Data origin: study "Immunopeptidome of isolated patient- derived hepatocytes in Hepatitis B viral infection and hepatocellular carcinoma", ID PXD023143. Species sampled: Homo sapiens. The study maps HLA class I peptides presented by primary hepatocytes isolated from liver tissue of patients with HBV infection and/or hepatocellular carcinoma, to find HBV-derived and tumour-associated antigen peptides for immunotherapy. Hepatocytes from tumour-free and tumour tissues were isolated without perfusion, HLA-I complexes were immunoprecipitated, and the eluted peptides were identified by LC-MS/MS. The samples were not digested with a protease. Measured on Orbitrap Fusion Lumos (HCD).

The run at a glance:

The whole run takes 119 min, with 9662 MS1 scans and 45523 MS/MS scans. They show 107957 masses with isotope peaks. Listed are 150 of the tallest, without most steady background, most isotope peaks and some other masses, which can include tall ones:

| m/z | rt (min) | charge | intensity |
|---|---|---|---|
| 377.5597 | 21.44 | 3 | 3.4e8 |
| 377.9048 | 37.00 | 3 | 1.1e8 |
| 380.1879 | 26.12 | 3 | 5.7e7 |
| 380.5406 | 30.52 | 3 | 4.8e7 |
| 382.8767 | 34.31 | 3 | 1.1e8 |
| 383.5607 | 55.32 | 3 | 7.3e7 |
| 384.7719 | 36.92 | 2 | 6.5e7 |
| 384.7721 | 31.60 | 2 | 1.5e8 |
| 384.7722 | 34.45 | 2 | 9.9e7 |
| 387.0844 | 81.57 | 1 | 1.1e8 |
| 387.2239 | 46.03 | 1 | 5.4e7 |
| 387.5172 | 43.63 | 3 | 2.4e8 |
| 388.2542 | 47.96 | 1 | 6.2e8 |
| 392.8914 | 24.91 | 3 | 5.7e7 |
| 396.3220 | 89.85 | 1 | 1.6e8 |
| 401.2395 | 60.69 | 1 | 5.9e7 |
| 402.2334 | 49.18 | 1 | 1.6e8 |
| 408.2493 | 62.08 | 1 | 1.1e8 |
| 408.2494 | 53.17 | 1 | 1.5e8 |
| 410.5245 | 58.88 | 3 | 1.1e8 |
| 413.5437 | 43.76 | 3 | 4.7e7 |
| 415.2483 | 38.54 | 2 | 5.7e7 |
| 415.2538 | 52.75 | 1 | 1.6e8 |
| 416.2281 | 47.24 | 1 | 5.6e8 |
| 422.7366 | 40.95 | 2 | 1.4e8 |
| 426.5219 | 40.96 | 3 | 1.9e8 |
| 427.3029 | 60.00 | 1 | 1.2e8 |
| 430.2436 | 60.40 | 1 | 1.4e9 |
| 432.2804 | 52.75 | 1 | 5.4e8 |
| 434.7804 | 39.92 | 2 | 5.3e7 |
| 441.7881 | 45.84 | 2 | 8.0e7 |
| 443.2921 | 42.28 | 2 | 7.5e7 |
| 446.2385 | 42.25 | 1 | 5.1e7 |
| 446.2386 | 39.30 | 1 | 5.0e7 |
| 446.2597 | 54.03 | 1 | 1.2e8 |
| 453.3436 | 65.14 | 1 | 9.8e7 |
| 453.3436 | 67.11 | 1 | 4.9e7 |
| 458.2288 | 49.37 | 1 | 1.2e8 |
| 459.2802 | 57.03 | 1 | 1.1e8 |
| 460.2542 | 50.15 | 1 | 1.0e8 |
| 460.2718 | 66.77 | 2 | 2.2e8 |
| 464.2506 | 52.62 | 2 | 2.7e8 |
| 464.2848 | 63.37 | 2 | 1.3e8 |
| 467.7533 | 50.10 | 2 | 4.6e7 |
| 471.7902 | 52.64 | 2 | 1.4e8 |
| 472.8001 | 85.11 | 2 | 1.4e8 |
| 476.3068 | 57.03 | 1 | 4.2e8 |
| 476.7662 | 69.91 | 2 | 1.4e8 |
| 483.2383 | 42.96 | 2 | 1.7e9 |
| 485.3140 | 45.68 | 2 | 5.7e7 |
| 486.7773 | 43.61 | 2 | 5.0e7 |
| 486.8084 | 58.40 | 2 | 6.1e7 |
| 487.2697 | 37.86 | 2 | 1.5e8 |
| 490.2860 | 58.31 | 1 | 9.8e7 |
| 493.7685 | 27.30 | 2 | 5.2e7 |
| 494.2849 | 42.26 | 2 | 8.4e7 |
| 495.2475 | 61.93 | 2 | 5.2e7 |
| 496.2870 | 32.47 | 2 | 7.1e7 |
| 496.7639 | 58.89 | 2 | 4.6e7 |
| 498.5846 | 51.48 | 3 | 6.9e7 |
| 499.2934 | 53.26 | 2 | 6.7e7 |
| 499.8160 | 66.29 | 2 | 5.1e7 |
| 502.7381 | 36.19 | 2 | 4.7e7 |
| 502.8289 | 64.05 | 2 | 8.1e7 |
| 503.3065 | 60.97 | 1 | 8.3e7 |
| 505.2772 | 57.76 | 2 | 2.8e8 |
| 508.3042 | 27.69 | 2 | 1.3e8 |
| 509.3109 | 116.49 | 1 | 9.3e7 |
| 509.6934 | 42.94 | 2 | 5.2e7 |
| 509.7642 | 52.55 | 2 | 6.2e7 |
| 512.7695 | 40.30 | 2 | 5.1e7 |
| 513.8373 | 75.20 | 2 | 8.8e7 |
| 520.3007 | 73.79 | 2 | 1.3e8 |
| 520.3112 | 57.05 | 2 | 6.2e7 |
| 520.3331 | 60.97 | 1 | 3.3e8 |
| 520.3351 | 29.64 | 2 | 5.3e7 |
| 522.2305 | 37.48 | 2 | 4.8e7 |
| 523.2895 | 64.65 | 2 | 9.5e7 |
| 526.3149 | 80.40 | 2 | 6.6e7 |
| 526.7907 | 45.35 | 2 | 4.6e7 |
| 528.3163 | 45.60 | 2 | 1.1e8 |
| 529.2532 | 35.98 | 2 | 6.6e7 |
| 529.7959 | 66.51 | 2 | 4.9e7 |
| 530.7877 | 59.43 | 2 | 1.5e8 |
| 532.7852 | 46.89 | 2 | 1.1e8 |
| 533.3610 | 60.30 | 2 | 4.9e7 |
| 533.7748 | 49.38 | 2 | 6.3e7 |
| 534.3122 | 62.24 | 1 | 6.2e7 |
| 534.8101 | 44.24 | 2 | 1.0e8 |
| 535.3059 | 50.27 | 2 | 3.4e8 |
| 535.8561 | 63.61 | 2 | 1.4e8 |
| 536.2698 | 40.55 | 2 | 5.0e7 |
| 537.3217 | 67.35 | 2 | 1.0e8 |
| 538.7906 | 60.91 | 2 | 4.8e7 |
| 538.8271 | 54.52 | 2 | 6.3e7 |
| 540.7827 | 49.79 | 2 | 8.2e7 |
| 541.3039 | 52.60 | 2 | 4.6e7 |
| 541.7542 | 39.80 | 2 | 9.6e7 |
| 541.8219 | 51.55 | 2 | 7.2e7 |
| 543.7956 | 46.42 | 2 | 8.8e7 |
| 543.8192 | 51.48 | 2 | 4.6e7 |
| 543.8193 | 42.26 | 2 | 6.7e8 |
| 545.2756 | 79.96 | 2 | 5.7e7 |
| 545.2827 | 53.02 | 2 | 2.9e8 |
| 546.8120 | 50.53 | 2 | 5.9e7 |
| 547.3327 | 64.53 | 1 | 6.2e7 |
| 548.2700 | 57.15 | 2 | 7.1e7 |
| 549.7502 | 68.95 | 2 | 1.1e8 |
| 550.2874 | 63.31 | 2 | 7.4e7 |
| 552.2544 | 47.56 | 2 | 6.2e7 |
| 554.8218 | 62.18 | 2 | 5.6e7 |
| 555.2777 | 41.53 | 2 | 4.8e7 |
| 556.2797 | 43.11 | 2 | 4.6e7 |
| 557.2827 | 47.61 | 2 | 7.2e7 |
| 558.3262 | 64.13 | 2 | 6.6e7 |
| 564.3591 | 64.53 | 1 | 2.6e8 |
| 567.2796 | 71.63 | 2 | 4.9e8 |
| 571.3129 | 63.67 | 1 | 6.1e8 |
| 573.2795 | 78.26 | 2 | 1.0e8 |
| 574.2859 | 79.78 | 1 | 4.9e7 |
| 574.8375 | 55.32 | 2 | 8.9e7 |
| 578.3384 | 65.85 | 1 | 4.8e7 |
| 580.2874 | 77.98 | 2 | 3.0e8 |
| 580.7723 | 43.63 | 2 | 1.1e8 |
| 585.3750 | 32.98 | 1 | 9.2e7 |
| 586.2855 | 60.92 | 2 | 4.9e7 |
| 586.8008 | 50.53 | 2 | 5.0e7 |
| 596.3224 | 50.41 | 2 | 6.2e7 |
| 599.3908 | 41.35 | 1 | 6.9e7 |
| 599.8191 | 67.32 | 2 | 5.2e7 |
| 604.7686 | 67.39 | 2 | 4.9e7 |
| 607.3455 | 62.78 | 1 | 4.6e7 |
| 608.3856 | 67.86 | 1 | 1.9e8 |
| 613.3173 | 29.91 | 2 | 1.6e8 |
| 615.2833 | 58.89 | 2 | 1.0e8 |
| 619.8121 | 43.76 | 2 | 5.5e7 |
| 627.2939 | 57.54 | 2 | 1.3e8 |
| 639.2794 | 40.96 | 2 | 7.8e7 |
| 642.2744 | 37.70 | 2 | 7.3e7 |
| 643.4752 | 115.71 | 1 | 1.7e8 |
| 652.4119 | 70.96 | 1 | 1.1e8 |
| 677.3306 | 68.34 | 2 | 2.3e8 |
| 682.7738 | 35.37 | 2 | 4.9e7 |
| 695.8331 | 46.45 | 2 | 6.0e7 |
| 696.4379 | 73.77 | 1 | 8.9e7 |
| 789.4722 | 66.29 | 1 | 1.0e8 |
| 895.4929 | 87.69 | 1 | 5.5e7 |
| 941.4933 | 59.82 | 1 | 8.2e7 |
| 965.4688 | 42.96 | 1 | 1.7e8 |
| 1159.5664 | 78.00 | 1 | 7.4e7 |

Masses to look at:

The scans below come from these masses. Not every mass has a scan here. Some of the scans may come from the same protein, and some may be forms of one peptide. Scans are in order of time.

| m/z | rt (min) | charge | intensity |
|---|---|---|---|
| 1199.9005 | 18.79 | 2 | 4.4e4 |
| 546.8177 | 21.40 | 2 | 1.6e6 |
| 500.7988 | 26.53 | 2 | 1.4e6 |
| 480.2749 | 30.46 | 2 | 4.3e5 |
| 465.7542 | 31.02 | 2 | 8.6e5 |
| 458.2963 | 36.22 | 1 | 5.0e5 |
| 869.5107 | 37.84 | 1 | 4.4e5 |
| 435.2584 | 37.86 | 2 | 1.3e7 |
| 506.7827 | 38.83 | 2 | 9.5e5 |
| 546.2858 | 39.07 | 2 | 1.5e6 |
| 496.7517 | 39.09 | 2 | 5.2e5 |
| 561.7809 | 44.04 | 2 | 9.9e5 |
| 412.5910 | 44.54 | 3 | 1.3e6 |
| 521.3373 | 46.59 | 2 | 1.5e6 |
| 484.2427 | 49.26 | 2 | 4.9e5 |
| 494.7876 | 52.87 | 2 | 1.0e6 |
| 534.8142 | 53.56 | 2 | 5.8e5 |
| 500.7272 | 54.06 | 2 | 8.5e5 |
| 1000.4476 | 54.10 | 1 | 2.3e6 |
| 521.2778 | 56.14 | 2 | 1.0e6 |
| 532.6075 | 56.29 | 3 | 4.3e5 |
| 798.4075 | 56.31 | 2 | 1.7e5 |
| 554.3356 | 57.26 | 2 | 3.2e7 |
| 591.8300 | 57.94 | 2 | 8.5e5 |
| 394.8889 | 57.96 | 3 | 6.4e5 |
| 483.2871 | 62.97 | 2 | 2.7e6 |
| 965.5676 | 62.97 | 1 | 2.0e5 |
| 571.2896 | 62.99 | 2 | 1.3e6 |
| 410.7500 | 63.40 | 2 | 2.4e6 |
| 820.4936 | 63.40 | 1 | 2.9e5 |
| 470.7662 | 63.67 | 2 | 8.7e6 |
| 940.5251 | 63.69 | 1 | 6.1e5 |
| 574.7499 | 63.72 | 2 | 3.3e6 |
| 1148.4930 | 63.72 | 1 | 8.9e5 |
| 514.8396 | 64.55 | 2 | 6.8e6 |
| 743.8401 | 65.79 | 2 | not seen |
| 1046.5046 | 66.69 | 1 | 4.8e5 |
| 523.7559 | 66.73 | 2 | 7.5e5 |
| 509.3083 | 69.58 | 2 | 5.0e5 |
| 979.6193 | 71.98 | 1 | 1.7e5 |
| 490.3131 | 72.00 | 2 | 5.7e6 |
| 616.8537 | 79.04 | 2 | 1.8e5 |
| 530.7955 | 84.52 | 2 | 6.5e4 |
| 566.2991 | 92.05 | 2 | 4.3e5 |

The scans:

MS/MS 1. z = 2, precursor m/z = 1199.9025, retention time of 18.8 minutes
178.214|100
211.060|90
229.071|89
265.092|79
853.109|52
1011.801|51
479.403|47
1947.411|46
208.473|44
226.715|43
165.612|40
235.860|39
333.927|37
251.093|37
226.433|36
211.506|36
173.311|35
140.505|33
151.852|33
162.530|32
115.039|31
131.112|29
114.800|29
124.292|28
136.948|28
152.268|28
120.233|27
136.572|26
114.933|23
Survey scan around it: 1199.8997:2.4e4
Possible identities: unidentified

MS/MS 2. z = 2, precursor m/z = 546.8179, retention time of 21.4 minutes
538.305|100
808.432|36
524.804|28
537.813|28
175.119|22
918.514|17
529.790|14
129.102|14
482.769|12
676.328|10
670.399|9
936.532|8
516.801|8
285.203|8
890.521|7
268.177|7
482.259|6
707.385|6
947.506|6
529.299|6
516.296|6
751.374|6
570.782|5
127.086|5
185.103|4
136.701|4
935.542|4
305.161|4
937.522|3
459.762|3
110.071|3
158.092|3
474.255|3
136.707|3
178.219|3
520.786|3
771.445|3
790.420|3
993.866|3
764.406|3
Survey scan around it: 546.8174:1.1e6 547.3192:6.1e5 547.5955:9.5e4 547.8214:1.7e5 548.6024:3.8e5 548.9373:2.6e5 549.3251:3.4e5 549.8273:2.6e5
Possible identities: {"KRTGVQTFR": "99%"}
Peak labels: y1 +R (175.12) | y6 (707.39) | y7 +T (808.43) | y8++ +R (482.77) | b2 +KR (285.20) | b6 (670.40) | b7 +T (771.45) | b8 +F (918.51) | b8++ (459.76) | y1-NH3 (158.09) | y2-NH3 (305.16) | y7-H2O (790.42) | y8-NH3 (947.51) | y8-NH3++ (474.26) | b2-NH3 (268.18) | a8 (890.52) | p-H2O++ (537.81) | p-NH3++ (538.31)

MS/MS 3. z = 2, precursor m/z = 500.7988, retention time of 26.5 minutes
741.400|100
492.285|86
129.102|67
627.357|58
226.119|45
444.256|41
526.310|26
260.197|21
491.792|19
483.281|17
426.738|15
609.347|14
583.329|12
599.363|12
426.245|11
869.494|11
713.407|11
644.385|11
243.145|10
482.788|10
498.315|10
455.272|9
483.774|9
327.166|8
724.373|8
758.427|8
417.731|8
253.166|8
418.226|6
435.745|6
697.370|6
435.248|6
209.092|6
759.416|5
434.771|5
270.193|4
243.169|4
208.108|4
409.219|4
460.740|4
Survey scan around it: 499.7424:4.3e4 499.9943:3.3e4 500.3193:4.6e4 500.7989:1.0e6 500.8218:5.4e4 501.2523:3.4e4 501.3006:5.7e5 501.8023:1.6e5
Possible identities: {"IRANATNKL": "99%"}
Peak labels: y2 +KL (260.20) | y8++ (444.26) | b2 +IR (270.19) | b4 +AN (455.27) | b5 +A (526.31) | b6 +T (627.36) | b7 +N (741.40) | b8 +K (869.49) | b8++ (435.25) | y2-NH3 (243.17) | y8-NH3++ (435.75) | b2-NH3 (253.17) | b6-H2O (609.35) | b7-NH3 (724.37) | b8-H2O++ (426.25) | b8-NH3++ (426.74) | a5 (498.32) | a6 (599.36) | a7 (713.41) | p-H2O++ (491.79) | p-NH3++ (492.29) | NK internal (243.15)

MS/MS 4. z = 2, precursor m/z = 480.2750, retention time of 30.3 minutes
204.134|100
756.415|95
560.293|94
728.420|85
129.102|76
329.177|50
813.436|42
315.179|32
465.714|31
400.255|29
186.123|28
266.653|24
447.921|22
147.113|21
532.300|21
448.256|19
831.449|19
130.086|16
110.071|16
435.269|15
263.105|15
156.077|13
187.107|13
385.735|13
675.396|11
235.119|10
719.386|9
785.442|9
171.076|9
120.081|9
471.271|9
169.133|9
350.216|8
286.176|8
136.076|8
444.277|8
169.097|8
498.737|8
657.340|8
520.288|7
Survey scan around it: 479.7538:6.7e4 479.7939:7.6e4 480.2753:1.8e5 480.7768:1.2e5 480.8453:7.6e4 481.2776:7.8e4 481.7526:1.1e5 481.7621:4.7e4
Possible identities: {"ARQGFPVGK": "99%"}
Peak labels: y1 +K (147.11) | y2 +G (204.13) | y4 +PV (400.26) | b5 (560.29) | b6++ +P (329.18) | b7 +V (756.42) | b8 +G (813.44) | y1-H2O (129.10) | y1-NH3 (130.09) | y2-H2O (186.12) | y2-NH3 (187.11) | y3-NH3 (286.18) | a5 (532.30) | a7 (728.42) | a8 (785.44) | p-H2O++ (471.27) | immonium F (120.08)

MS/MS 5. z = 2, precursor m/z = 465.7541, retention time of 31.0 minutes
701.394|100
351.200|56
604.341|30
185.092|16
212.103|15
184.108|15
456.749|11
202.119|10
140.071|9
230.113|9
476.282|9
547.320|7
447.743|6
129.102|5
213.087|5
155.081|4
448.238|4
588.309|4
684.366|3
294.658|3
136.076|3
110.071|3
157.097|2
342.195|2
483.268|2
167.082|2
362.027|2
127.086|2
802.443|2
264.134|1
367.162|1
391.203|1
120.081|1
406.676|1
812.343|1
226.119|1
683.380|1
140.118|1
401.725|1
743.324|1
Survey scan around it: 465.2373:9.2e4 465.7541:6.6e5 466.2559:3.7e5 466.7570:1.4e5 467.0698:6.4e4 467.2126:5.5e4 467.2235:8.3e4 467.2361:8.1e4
Possible identities: {"QTPGATRSL": "99%"}
Peak labels: y4 (476.28) | y5 +A (547.32) | y6 +G (604.34) | y7 +P (701.39) | y7++ (351.20) | y8 +T (802.44) | y8++ (401.73) | b2 +QT (230.11) | y7-H2O (683.38) | y7-NH3 (684.37) | y7-H2O++ (342.20) | b2-H2O (212.10) | b2-NH3 (213.09) | b4-NH3 (367.16) | b8-H2O++ (391.20) | a2 (202.12) | p-H2O++ (456.75) | PG-CO internal (127.09) | PG internal (155.08) | PGA internal (226.12) | PGATR internal (483.27)

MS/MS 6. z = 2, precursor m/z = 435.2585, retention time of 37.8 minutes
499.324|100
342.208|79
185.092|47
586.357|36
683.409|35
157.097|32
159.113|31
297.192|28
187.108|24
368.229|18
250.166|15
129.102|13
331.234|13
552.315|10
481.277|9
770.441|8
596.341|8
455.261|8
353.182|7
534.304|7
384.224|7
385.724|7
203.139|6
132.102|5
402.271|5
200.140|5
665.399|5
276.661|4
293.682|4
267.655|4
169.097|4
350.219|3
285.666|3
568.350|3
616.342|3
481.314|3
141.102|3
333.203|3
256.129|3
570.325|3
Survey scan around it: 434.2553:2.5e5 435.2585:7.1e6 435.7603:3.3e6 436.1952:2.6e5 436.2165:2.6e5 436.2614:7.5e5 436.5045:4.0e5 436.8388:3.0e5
Possible identities: {"VSPSPAKAL": "99%"}
Peak labels: y1 +L (132.10) | y2 +A (203.14) | y3 +K (331.23) | y4 +A (402.27) | y5 +P (499.32) | y5++ (250.17) | y6 +S (586.36) | y6++ (293.68) | y7 +P (683.41) | y7++ (342.21) | y8 +S (770.44) | y8++ (385.72) | b2 +VS (187.11) | y6-H2O (568.35) | y7-H2O (665.40) | y7-H2O++ (333.20) | b2-H2O (169.10) | b4-H2O (353.18) | a2 (159.11) | SP-CO internal (157.10) | SP internal (185.09) | AK internal (200.14) | SPA internal (256.13) | PAK internal (297.19) | PAKA internal (368.23) | SPAK internal (384.22) | PSPAK internal (481.28) | PSPAKA internal (552.32)

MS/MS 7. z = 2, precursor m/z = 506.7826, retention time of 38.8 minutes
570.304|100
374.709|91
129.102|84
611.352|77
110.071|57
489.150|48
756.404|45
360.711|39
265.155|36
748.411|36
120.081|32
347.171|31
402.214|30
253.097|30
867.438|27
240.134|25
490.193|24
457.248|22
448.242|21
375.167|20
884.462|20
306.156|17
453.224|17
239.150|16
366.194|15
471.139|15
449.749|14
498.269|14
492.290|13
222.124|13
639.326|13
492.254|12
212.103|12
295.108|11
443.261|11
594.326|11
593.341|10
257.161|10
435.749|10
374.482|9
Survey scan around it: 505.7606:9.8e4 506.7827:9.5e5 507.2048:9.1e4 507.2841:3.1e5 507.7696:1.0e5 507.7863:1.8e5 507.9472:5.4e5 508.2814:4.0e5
Possible identities: {"KQSVPAHFV": "99%"}
Peak labels: y2 +FV (265.16) | y3 +H (402.21) | y5 +PA (570.30) | y7 +SV (756.40) | y8 +Q (884.46) | b2 +KQ (257.16) | b4 +SV (443.26) | b6 +PA (611.35) | b7 +H (748.41) | b7++ (374.71) | b8++ +F (448.24) | y8-NH3 (867.44) | b2-H2O (239.15) | b2-NH3 (240.13) | b6-H2O (593.34) | b6-NH3 (594.33) | b7-NH3++ (366.19) | p-NH3++ (498.27) | PAH internal (306.16) | PAHF internal (453.22) | immonium H (110.07) | immonium F (120.08)

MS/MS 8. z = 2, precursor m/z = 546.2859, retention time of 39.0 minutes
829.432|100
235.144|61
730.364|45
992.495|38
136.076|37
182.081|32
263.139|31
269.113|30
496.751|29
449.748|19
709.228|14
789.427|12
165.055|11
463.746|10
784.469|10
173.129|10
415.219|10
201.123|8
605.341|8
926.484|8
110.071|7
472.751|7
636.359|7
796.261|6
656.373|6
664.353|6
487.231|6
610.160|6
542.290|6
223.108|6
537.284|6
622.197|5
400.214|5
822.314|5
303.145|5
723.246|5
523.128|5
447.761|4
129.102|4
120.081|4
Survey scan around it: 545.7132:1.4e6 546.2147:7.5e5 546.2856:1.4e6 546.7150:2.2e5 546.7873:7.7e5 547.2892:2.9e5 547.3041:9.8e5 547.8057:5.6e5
Possible identities: {"VYVSRPSHF": "99%"}
Peak labels: y2 +HF (303.15) | y4 +PS (487.23) | y6 +SR (730.36) | y7 +V (829.43) | y7++ (415.22) | y8 +Y (992.50) | y8++ (496.75) | b2 +VY (263.14) | b5 +VSR (605.34) | b7 +PS (789.43) | b8 +H (926.48) | b8++ (463.75) | a2 (235.14) | p-H2O++ (537.28) | immonium H (110.07) | immonium F (120.08) | immonium Y (136.08)

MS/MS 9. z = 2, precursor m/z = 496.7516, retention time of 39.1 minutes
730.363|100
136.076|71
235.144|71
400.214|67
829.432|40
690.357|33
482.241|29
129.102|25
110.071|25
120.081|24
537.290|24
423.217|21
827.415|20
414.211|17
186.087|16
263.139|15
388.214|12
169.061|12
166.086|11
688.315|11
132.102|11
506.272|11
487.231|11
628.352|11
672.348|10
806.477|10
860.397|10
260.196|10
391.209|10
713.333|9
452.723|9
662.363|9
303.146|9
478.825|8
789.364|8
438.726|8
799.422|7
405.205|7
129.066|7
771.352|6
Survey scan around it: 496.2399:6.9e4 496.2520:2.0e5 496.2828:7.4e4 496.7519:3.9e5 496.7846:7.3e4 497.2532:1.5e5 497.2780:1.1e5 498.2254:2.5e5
Against scan 8, the neutral mass is about 99.07 Da lighter. Recurring here: scan 8's y2, y4, y6 and y7. Shifted by that mass, divided by the ion's charge: that scan's b5 to 506.27 (b4 here), b7 to 690.36 (b6 here), b8 to 827.42 (b7 here), b8++ to 414.21 (b7++ here).
Possible identities: {"YVSRPSHF": "95%"}
Peak labels: y1 +F (166.09) | y2 +H (303.15) | y4 +PS (487.23) | y6 +SR (730.36) | y7 +V (829.43) | b2 +YV (263.14) | b4 +SR (506.27) | b6 +PS (690.36) | b7 +H (827.42) | b7++ (414.21) | y6-NH3 (713.33) | b6-H2O (672.35) | b7-H2O++ (405.21) | a2 (235.14) | a6 (662.36) | a7 (799.42) | immonium H (110.07) | immonium F (120.08) | immonium Y (136.08)

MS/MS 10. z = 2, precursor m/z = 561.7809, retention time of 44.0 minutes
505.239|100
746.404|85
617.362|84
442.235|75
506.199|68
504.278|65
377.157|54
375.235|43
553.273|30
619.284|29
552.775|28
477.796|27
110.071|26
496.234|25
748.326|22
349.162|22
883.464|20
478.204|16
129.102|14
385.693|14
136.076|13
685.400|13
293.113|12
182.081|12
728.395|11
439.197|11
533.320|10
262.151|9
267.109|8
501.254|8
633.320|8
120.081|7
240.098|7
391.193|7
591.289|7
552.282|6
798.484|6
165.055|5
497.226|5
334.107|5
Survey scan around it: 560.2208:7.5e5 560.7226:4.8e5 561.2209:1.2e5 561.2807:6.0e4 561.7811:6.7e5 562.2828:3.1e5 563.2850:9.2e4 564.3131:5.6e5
Possible identities: {"[-17.0265]-QQHEIESRI": "99%"}
Peak labels: y3 +SRI (375.24) | y4 +E (504.28) | y5 +I (617.36) | y6 +E (746.40) | y7 +H (883.46) | y7++ (442.24) | b2 +[-17.0265]-QQ (240.10) | b3 +H (377.16) | b4 +E (506.20) | b5 +I (619.28) | b6 +E (748.33) | b8++ +SR (496.23) | y6-H2O (728.40) | a3 (349.16) | a4 (478.20) | a5 (591.29) | p-H2O++ (552.78) | p-NH3++ (553.27) | HE internal (267.11) | immonium H (110.07)

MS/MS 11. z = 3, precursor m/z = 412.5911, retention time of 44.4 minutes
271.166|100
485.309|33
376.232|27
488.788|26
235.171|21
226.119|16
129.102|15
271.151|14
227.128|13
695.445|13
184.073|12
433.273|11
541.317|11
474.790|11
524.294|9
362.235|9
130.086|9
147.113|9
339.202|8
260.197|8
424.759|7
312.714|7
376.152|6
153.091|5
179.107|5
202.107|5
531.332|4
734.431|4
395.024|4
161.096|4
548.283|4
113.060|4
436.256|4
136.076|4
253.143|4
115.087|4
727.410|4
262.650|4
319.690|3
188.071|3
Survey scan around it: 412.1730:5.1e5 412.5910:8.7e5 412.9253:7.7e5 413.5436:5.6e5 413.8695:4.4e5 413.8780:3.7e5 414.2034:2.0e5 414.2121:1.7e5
Possible identities: {"RRLDPIPQLK": "99%"}
Peak labels: y1 +K (147.11) | y2 +L (260.20) | y4 +PQ (485.31) | y6 +PI (695.45) | b4 (541.32) | b4++ (271.17) | b5++ +P (319.69) | b6++ +I (376.23) | b7++ +P (424.76) | b8++ +Q (488.79) | y1-H2O (129.10) | y1-NH3 (130.09) | y9-H2O++ (531.33) | b4-NH3 (524.29) | b4-NH3++ (262.65) | b6-NH3 (734.43) | PQ internal (226.12) | IPQ internal (339.20) | PIPQ internal (436.26)

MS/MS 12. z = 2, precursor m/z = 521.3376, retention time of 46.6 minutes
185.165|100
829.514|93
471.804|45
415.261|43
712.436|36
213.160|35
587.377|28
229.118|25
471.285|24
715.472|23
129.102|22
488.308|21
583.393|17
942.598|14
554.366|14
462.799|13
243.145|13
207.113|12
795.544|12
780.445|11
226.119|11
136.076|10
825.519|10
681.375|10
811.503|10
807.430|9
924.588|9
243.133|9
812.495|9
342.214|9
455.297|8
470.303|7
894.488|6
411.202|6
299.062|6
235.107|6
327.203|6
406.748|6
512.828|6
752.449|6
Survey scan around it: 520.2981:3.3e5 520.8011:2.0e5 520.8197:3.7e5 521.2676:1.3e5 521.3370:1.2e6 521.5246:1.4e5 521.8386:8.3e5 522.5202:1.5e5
Possible identities: {"VINKVKLEV": "99%"}
Peak labels: y4 (488.31) | y5 +V (587.38) | y6 +K (715.47) | y7 +N (829.51) | y7++ (415.26) | y8 +I (942.60) | y8++ (471.80) | b2 +VI (213.16) | b3 +N (327.20) | b4 +K (455.30) | b5 +V (554.37) | b7 +KL (795.54) | b8 +E (924.59) | b8++ (462.80) | y2-H2O (229.12) | y4-NH3 (471.29) | y7-H2O (811.50) | y7-NH3 (812.50) | y7-NH3++ (406.75) | a2 (185.17) | p-NH3++ (512.83) | LE internal (243.13) | NK internal (243.15) | NKV internal (342.21)

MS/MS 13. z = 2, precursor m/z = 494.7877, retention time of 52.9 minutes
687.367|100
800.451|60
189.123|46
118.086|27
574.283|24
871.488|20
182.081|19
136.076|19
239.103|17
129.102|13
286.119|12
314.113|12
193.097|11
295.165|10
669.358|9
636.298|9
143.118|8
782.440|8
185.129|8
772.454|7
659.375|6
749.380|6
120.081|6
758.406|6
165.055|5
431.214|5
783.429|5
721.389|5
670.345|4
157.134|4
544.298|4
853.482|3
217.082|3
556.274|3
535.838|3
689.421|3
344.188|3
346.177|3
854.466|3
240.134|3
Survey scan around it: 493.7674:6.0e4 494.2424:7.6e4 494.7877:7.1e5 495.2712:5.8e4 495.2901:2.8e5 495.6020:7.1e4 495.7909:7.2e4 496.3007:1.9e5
Possible identities: {"KQTSEILAV": "99%"}
Peak labels: y1 +V (118.09) | y2 +A (189.12) | b5 (574.28) | b6 +I (687.37) | b6++ (344.19) | b7 +L (800.45) | b8 +A (871.49) | b2-NH3 (240.13) | b5-H2O (556.27) | b6-H2O (669.36) | b6-NH3 (670.35) | b7-H2O (782.44) | b7-NH3 (783.43) | b8-H2O (853.48) | b8-NH3 (854.47) | a6 (659.38) | a7 (772.45) | LA-CO internal (157.13) | LA internal (185.13) | SE internal (217.08) | TSEI internal (431.21)

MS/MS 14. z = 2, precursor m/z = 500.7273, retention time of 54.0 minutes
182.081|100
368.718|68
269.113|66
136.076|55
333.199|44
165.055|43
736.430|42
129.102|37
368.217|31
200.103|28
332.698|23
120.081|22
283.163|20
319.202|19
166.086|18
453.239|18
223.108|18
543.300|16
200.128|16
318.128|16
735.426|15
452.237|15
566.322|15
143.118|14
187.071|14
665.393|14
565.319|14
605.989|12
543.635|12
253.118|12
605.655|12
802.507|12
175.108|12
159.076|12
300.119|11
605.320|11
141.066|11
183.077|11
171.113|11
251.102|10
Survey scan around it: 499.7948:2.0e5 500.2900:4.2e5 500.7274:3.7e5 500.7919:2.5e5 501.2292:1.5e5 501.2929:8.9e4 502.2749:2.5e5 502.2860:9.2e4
Possible identities: {"TTDVDSLSY": "90%"}
Peak labels: y1 +Y (182.08) | y2 +S (269.11) | b3 +TTD (318.13) | y2-H2O (251.10) | b3-H2O (300.12) | a2 (175.11) | immonium Y (136.08)

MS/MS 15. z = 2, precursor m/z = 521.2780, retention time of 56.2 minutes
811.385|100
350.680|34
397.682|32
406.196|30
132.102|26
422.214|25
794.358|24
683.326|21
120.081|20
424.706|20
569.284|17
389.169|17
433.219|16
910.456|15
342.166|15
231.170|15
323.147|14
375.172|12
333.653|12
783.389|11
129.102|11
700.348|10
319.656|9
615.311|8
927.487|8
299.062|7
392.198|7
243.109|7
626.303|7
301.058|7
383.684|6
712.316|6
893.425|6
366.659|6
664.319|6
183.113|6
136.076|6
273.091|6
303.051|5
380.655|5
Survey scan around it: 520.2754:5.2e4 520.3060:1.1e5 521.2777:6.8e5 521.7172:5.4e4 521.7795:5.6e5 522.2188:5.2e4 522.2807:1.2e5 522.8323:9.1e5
Possible identities: {"GQHVFNQVI": "99%"}
Peak labels: y1 +I (132.10) | y2 +V (231.17) | b3 +GQH (323.15) | b4 +V (422.21) | b5 +F (569.28) | b6 +N (683.33) | b6++ (342.17) | b7 +Q (811.39) | b7++ (406.20) | b8 +V (910.46) | b6-NH3++ (333.65) | b7-NH3 (794.36) | b7-NH3++ (397.68) | b8-NH3 (893.43) | a7 (783.39) | NQ internal (243.11) | immonium F (120.08)

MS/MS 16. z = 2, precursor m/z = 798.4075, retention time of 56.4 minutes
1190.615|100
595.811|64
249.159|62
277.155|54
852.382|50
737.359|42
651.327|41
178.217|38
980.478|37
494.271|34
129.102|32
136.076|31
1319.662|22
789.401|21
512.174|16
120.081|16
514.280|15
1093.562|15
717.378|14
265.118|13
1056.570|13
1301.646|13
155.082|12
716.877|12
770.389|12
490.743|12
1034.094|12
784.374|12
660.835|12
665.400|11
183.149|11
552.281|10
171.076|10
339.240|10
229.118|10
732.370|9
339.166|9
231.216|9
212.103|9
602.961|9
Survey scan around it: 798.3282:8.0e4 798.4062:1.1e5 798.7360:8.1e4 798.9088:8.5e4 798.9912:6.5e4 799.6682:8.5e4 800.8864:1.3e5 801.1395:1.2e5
Possible identities: {"YLEPLKDAGDGVRY": "99%"}
Peak labels: y4 (494.27) | y7 +AGD (737.36) | y8 +D (852.38) | y9 +K (980.48) | y9++ (490.74) | y10 +L (1093.56) | y11 +P (1190.62) | y11++ (595.81) | y12 +E (1319.66) | y13++ +L (716.88) | b2 +YL (277.16) | y12-H2O (1301.65) | y12-H2O++ (651.33) | a2 (249.16) | p-H2O++ (789.40) | PLK internal (339.24) | immonium Y (136.08) | y13++ M+1 (717.38)

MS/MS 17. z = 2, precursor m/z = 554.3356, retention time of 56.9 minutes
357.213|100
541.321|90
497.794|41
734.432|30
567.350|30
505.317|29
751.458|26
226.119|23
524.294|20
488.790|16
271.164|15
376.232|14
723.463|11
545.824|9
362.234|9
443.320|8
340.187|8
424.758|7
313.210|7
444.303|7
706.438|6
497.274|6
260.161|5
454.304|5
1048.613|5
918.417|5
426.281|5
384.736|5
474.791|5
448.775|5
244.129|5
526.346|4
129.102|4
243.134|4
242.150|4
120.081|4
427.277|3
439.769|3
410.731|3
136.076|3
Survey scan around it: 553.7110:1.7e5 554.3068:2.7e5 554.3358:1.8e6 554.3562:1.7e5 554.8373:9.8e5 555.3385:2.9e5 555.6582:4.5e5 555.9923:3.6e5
Against scan 11, this peptide measures about 128.09 Da lighter. Shared peaks include scan 11's b4, b4++, b6++, b7++ and b8++. Moved by the same mass: that scan's y4 to 357.21 (y3 here), y6 to 567.35 (y5 here).
Possible identities: {"RRLDPIPQL": "99%"}
Peak labels: y2 +QL (260.16) | y3 +P (357.21) | y5 +PI (567.35) | b2 +RR (313.21) | b4 +LD (541.32) | b4++ (271.16) | b6 +PI (751.46) | b6++ (376.23) | b7++ +P (424.76) | b8++ +Q (488.79) | y2-H2O (242.15) | y2-NH3 (243.13) | y3-NH3 (340.19) | b4-NH3 (524.29) | b6-NH3 (734.43) | a6 (723.46) | p-NH3++ (545.82) | PQ internal (226.12)

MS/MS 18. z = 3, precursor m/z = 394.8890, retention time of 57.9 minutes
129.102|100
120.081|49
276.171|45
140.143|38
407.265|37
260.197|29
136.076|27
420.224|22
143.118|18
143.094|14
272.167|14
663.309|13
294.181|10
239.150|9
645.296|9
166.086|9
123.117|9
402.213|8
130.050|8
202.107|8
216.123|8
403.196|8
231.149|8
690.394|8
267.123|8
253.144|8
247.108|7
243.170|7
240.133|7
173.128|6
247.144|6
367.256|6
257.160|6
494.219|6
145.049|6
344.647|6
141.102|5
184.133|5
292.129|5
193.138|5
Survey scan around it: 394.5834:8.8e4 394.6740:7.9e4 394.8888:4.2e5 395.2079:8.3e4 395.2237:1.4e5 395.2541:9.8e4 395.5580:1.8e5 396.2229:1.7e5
Possible identities: {"KQYEGGIFKI": "99%"}
Peak labels: y2 +KI (260.20) | y3 +F (407.27) | b2 +KQ (257.16) | b3 +Y (420.22) | b6 +EGG (663.31) | y2-NH3 (243.17) | b2-H2O (239.15) | b2-NH3 (240.13) | b2-H2O++ (120.08) | b3-H2O (402.21) | b3-NH3 (403.20) | b6-H2O (645.30) | immonium Y (136.08)

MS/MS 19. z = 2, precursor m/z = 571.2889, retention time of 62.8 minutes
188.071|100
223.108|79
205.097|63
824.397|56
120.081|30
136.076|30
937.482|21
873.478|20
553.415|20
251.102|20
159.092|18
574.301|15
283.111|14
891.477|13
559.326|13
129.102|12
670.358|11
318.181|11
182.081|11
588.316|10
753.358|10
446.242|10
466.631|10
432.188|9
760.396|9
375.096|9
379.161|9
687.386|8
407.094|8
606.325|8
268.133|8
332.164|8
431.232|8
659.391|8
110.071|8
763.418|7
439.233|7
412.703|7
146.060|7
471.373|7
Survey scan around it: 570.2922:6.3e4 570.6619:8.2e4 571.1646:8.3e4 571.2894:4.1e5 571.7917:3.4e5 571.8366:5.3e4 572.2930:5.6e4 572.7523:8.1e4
Possible identities: {"SYQKVM[+15.9949]ALW": "99%"}
Peak labels: y1 +W (205.10) | y2 +L (318.18) | y6 (763.42) | y7 +Q (891.48) | y7++ (446.24) | b2 +SY (251.10) | b3 +Q (379.16) | b5 +KV (606.33) | b6 +M[+15.9949] (753.36) | b7 +A (824.40) | b7++ (412.70) | b8 +L (937.48) | b5-H2O (588.32) | b7-CH4SO (760.40) | b8-CH4SO (873.48) | a2 (223.11) | M[+15.9949]AL internal (332.16) | VM[+15.9949]AL internal (431.23) | immonium Y (136.08) | immonium W (159.09)

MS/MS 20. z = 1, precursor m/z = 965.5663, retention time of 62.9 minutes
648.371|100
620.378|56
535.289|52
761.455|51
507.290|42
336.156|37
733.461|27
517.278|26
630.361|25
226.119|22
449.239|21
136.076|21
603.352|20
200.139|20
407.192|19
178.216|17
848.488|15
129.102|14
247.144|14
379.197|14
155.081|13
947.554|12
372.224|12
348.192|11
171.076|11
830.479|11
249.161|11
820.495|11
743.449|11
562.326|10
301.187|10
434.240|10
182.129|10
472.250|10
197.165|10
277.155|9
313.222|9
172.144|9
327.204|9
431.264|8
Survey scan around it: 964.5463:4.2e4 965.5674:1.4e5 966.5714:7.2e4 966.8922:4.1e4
Possible identities: {"KATAYILSV": "99%"}
Peak labels: b2 +KA (200.14) | b3 +T (301.19) | b4 +A (372.22) | b5 +Y (535.29) | b6 +I (648.37) | b7 +L (761.46) | b8 +S (848.49) | b5-H2O (517.28) | b6-H2O (630.36) | b7-H2O (743.45) | b8-H2O (830.48) | a2 (172.14) | a5 (507.29) | a6 (620.38) | a7 (733.46) | a8 (820.50) | p-H2O (947.55) | YI-CO internal (249.16) | YI internal (277.16) | TAY internal (336.16) | AYI internal (348.19) | ATAY internal (407.19) | TAYI internal (449.24) | immonium Y (136.08)

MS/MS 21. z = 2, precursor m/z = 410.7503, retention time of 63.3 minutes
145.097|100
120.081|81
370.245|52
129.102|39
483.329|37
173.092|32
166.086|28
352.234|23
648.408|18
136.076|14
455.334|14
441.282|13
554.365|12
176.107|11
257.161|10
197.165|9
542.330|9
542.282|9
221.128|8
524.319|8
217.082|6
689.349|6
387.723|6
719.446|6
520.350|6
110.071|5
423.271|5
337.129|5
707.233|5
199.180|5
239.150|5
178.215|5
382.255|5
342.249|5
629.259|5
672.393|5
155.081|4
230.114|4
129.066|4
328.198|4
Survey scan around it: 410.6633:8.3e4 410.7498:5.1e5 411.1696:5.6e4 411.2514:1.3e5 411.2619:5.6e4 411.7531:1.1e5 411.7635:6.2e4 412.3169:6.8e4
Possible identities: {"TAGAKLLF": "99%"}
Peak labels: y1 +F (166.09) | y4 +KLL (520.35) | y6 +GA (648.41) | y7 +A (719.45) | b2 +TA (173.09) | b3 +G (230.11) | b6 +AKL (542.33) | b2-H2O (155.08) | b6-H2O (524.32) | a2 (145.10) | AG internal (129.07) | GAK internal (257.16) | AGAK internal (328.20) | GAKL internal (370.25) | immonium F (120.08)

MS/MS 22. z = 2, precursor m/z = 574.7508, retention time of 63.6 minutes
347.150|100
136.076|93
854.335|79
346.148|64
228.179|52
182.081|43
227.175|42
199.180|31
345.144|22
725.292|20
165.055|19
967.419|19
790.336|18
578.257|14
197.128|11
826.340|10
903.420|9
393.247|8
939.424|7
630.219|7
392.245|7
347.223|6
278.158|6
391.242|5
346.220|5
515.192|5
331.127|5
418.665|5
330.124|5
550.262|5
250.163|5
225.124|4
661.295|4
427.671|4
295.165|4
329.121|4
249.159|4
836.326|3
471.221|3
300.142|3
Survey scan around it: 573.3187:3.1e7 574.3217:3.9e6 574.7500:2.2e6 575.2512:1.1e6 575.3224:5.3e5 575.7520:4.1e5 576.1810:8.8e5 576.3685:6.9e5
Possible identities: {"[-17.0265]-QLDTHM[+15.9949]ELY": "99%"}
Peak labels: y1 +Y (182.08) | y2 +L (295.17) | b2 +[-17.0265]-QL (225.12) | b5 +DTH (578.26) | b6 +M[+15.9949] (725.29) | b7 +E (854.34) | b7++ (427.67) | b8 +L (967.42) | b6-CH4SO (661.30) | b7-CH4SO (790.34) | b7-H2O (836.33) | b7-H2O++ (418.67) | b8-CH4SO (903.42) | a2 (197.13) | a5 (550.26) | a7 (826.34) | a8 (939.42) | THM[+15.9949]E internal (515.19) | immonium Y (136.08)

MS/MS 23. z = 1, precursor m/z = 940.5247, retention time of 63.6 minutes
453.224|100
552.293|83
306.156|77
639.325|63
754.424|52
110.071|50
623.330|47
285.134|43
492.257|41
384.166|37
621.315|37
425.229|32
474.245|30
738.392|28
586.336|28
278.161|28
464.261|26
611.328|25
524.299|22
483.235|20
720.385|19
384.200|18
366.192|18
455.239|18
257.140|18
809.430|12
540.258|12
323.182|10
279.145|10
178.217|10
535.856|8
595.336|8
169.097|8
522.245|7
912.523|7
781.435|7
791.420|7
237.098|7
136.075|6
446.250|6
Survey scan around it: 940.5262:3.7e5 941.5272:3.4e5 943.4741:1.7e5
Possible identities: {"SVPAHFVAL": "99%"}
Peak labels: y5 (586.34) | y7 +PA (754.42) | b5 (492.26) | b6 +F (639.33) | b7 +V (738.39) | b8 +A (809.43) | b5-H2O (474.25) | b6-H2O (621.32) | b7-H2O (720.39) | b8-H2O (791.42) | a5 (464.26) | a6 (611.33) | a8 (781.44) | PAH internal (306.16) | HFV internal (384.20) | PAHF internal (453.22) | AHFV internal (455.24) | PAHFV internal (552.29) | PAHFVA internal (623.33) | immonium H (110.07)

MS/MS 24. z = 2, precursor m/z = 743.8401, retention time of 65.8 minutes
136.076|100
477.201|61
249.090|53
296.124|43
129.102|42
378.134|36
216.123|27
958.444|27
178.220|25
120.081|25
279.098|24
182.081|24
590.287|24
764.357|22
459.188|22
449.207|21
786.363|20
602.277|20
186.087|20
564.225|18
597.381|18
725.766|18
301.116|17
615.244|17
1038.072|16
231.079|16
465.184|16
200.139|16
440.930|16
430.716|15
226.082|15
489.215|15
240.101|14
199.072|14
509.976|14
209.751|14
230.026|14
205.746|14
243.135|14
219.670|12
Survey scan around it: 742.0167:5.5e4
Possible identities: {"M[+15.9949]TEVISSLENANY": "99%"}
Peak labels: y1 +Y (182.08) | y2 +N (296.12) | b2 +M[+15.9949]T (249.09) | b3 +E (378.13) | b4 +V (477.20) | b5 +I (590.29) | b7 +SS (764.36) | y2-NH3 (279.10) | b2-H2O (231.08) | b4-H2O (459.19) | a4 (449.21) | NA internal (186.09) | LE internal (243.14) | immonium Y (136.08)

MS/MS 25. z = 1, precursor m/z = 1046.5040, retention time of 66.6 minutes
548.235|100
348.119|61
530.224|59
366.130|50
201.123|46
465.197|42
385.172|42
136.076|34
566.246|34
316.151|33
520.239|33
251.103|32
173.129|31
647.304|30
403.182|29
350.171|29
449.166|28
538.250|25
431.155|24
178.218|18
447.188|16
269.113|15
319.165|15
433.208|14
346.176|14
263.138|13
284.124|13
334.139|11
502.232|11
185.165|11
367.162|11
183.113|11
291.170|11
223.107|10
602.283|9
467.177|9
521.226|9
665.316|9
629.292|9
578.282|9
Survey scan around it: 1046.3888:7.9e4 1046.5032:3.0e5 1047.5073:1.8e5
Possible identities: {"TVDSYVISY": "99%"}
Peak labels: y2 +SY (269.11) | b2 +TV (201.12) | b3 +D (316.15) | b4 +S (403.18) | b5 +Y (566.25) | b6 +V (665.32) | y2-H2O (251.10) | b4-H2O (385.17) | b5-H2O (548.24) | b6-H2O (647.30) | a2 (173.13) | a5 (538.25) | DSY-H2O internal (348.12) | SYV internal (350.17) | DSY internal (366.13) | VDSY internal (465.20) | immonium Y (136.08)

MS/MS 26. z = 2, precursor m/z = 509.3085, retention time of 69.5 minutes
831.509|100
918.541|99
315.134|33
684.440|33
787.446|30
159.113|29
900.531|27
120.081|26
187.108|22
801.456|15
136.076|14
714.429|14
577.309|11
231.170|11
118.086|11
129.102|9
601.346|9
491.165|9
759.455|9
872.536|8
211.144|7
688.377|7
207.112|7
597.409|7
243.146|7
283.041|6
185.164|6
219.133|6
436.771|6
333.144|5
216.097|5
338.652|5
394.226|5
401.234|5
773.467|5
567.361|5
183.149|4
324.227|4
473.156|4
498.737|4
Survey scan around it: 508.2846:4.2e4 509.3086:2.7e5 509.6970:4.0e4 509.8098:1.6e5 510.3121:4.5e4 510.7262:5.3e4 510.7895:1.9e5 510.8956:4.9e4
Possible identities: {"VSFSRPLLV": "99%"}
Peak labels: y1 +V (118.09) | y2 +L (231.17) | y5 +RPL (597.41) | y6 +S (684.44) | y7 +F (831.51) | y8 +S (918.54) | b2 +VS (187.11) | b5 +FSR (577.31) | b7 +PL (787.45) | b7++ (394.23) | b8 +L (900.53) | a2 (159.11) | a7 (759.46) | a8 (872.54) | PL-CO internal (183.15) | PL internal (211.14) | PLL internal (324.23) | immonium F (120.08)

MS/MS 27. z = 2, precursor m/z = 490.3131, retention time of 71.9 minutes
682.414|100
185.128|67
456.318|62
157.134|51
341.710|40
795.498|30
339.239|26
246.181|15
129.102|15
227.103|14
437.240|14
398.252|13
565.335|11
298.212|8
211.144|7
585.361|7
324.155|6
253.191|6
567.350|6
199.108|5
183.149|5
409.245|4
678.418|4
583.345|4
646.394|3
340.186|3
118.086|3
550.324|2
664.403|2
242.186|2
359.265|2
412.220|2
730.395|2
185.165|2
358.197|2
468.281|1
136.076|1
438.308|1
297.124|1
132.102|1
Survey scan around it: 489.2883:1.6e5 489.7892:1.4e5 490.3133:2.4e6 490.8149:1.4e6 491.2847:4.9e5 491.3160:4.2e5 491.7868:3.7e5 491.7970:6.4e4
Possible identities: {"ALLPEPLKV": "99%"}
Peak labels: y1 +V (118.09) | y2 +K (246.18) | y3 +L (359.27) | y4 +P (456.32) | y5 +E (585.36) | y6 +P (682.41) | y6++ (341.71) | y7 +L (795.50) | y7++ (398.25) | b2 +AL (185.13) | b3 +L (298.21) | y4-H2O (438.31) | y5-H2O (567.35) | y6-H2O (664.40) | a2 (157.13) | LP-CO internal (183.15) | PE-CO internal (199.11) | LP internal (211.14) | PE internal (227.10) | LK internal (242.19) | PEP internal (324.16) | PLK internal (339.24) | LPE internal (340.19) | LPEP internal (437.24) | EPLK internal (468.28) | PEPLK internal (565.34)

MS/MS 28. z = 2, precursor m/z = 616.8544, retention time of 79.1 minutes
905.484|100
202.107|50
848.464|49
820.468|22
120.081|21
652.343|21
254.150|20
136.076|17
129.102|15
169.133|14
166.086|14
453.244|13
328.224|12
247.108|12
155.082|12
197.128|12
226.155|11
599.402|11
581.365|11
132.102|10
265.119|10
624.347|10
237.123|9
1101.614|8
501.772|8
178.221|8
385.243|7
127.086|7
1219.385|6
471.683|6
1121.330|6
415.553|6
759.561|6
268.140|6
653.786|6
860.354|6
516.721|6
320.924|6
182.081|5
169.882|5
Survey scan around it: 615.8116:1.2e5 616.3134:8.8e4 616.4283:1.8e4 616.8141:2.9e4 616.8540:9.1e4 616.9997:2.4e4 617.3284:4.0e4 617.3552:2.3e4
Possible identities: {"[-17.0265]-QRPSSLPVGPVL": "95%"}
Peak labels: y1 +L (132.10) | y3 +PV (328.22) | y4 +G (385.24) | y6 +PV (581.37) | b2 +[-17.0265]-QR (268.14) | b6 (652.34) | b8 +PV (848.46) | b9 +G (905.48) | b9++ (453.24) | b10++ +P (501.77) | b11 +V (1101.61) | a6 (624.35) | a8 (820.47) | GP-CO internal (127.09) | GP internal (155.08) | PV-CO internal (169.13) | PV internal (197.13) | PVG internal (254.15)

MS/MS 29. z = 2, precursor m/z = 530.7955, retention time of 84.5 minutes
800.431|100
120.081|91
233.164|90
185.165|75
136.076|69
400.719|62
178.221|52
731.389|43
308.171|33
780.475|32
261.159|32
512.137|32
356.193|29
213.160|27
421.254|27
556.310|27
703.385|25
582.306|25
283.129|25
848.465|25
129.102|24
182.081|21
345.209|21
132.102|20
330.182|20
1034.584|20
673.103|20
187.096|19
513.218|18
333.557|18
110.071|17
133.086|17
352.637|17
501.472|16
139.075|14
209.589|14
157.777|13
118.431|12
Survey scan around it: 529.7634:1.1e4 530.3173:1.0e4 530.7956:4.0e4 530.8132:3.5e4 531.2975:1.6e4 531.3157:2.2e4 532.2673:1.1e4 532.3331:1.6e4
Possible identities: {"FLPFSIHSL": "90%"}
Peak labels: y1 +L (132.10) | y3 +HS (356.19) | y5 +SI (556.31) | y6 +F (703.39) | y7 +P (800.43) | y7++ (400.72) | b2 +FL (261.16) | a2 (233.16) | PFSIH internal (582.31) | immonium H (110.07) | immonium F (120.08)

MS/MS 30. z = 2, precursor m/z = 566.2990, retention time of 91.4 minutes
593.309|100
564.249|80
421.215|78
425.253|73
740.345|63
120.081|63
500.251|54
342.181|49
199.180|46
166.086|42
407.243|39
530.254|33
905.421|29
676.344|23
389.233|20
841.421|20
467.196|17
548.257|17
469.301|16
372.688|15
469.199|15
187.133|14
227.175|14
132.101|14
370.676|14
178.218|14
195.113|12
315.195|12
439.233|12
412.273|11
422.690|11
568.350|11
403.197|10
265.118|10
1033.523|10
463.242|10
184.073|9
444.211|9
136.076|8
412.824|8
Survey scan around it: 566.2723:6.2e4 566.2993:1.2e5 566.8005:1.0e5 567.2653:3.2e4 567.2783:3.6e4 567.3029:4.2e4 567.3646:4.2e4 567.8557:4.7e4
Possible identities: {"LLPPFPPGM[+15.9949]F": "85%"}
Peak labels: y1 +F (166.09) | y4 +PGM[+15.9949] (467.20) | y5 +P (564.25) | y8 +PPF (905.42) | b2 +LL (227.18) | b5 +PPF (568.35) | y4-CH4SO (403.20) | y5-CH4SO (500.25) | y8-CH4SO (841.42) | a2 (199.18) | PPF internal (342.18) | PPFP internal (439.23) | PPFPPG internal (593.31) | immonium F (120.08)

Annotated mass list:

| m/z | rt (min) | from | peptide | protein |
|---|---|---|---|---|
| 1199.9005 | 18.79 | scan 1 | not assigned | - |
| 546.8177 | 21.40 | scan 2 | KRTGVQTFR | COPA |
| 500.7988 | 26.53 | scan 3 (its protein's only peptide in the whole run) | IRANATNKL | C1orf50 (rests on one peptide) |
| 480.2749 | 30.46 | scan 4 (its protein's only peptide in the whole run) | ARQGFPVGK | GGT1 (or a close relative) (rests on one peptide) |
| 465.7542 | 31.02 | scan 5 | QTPGATRSL | C2 |
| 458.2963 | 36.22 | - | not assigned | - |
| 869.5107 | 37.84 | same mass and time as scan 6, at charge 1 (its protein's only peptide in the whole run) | VSPSPAKAL | RDH16 (rests on one peptide) |
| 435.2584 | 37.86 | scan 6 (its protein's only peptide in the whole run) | VSPSPAKAL | RDH16 (rests on one peptide) |
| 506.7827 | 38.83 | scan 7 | KQSVPAHFV | C2 |
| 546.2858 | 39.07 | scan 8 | VYVSRPSHF | STAT2 |
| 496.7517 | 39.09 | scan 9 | YVSRPSHF | STAT2 |
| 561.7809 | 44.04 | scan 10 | [-17.0265]-QQHEIESRI | STAT2 |
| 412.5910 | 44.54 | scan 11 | RRLDPIPQLK | SARAF |
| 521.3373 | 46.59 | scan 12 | VINKVKLEV | MACF1 |
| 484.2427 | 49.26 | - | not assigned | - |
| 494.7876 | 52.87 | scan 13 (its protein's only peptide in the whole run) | KQTSEILAV | UACA (rests on one peptide) |
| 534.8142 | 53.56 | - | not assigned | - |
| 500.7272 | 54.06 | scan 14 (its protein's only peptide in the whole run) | TTDVDSLSY | TANGO2 (rests on one peptide) |
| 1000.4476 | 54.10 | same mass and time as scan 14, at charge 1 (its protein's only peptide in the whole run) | TTDVDSLSY | TANGO2 (rests on one peptide) |
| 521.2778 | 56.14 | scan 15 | GQHVFNQVI | ABCC6 |
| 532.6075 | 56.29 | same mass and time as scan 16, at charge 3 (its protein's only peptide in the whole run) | YLEPLKDAGDGVRY | ZFYVE27 (rests on one peptide) |
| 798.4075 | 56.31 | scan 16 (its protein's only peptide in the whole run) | YLEPLKDAGDGVRY | ZFYVE27 (rests on one peptide) |
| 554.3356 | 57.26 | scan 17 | RRLDPIPQL | SARAF |
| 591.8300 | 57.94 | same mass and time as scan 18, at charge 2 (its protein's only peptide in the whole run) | KQYEGGIFKI | UMPS (rests on one peptide) |
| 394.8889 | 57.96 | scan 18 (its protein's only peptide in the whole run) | KQYEGGIFKI | UMPS (rests on one peptide) |
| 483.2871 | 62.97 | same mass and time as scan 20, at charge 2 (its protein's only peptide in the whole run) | KATAYILSV | MYC (rests on one peptide) |
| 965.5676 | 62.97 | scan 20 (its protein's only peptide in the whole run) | KATAYILSV | MYC (rests on one peptide) |
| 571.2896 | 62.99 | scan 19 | SYQKVM[+15.9949]ALW | MACF1 |
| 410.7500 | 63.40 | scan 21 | TAGAKLLF | STAT2 |
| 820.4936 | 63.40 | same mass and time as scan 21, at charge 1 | TAGAKLLF | STAT2 |
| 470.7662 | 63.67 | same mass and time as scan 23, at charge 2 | SVPAHFVAL | C2 |
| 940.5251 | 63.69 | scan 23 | SVPAHFVAL | C2 |
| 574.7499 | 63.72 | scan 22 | [-17.0265]-QLDTHM[+15.9949]ELY | MACF1 |
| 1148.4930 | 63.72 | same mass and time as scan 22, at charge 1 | [-17.0265]-QLDTHM[+15.9949]ELY | MACF1 |
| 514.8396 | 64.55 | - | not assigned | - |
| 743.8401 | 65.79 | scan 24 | M[+15.9949]TEVISSLENANY | C2 |
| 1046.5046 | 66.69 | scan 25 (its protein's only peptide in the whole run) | TVDSYVISY | TNC (rests on one peptide) |
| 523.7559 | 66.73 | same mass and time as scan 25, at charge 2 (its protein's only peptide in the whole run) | TVDSYVISY | TNC (rests on one peptide) |
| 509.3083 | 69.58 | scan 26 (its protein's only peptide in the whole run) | VSFSRPLLV | RABGGTA (rests on one peptide) |
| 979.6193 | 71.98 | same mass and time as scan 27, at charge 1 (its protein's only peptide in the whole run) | ALLPEPLKV | AGXT2 (rests on one peptide) |
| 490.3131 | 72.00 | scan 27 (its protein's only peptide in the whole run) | ALLPEPLKV | AGXT2 (rests on one peptide) |
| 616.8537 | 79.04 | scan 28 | [-17.0265]-QRPSSLPVGPVL | OSBPL9 |
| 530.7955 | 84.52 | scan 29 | FLPFSIHSL | ABCC6 |
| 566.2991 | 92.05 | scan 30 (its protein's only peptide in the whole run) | LLPPFPPGM[+15.9949]F | SYVN1 (rests on one peptide) |

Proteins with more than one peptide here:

- Scans 5, 7, 23 and 24: 4 peptides of Complement C2 (C2, P06681). These scans cover residues 71-79, 316-328 and 610-620 of its 752 residues.
- Scans 8, 9, 10 and 21: 4 peptides of Signal transducer and activator of transcription 2 (STAT2, P52630). These scans cover residues 141-149, 263-270 and 832-840 of its 851 residues.
- Scans 11 and 17: 2 peptides of Store-operated calcium entry-associated regulatory factor (SARAF, Q96BY9). These scans cover residues 56-65 of its 339 residues.
- Scans 12, 19 and 22: 3 peptides of Microtubule-actin cross-linking factor 1, isoforms 1/2/3/4/5 (MACF1, Q9UPN3). These scans cover residues 939-947, 2102-2110 and 6371-6379 of its 7388 residues.
- Scans 15 and 29: 2 peptides of ATP-binding cassette sub-family C member 6 (ABCC6, O95255). These scans cover residues 583-591 and 788-796 of its 1503 residues.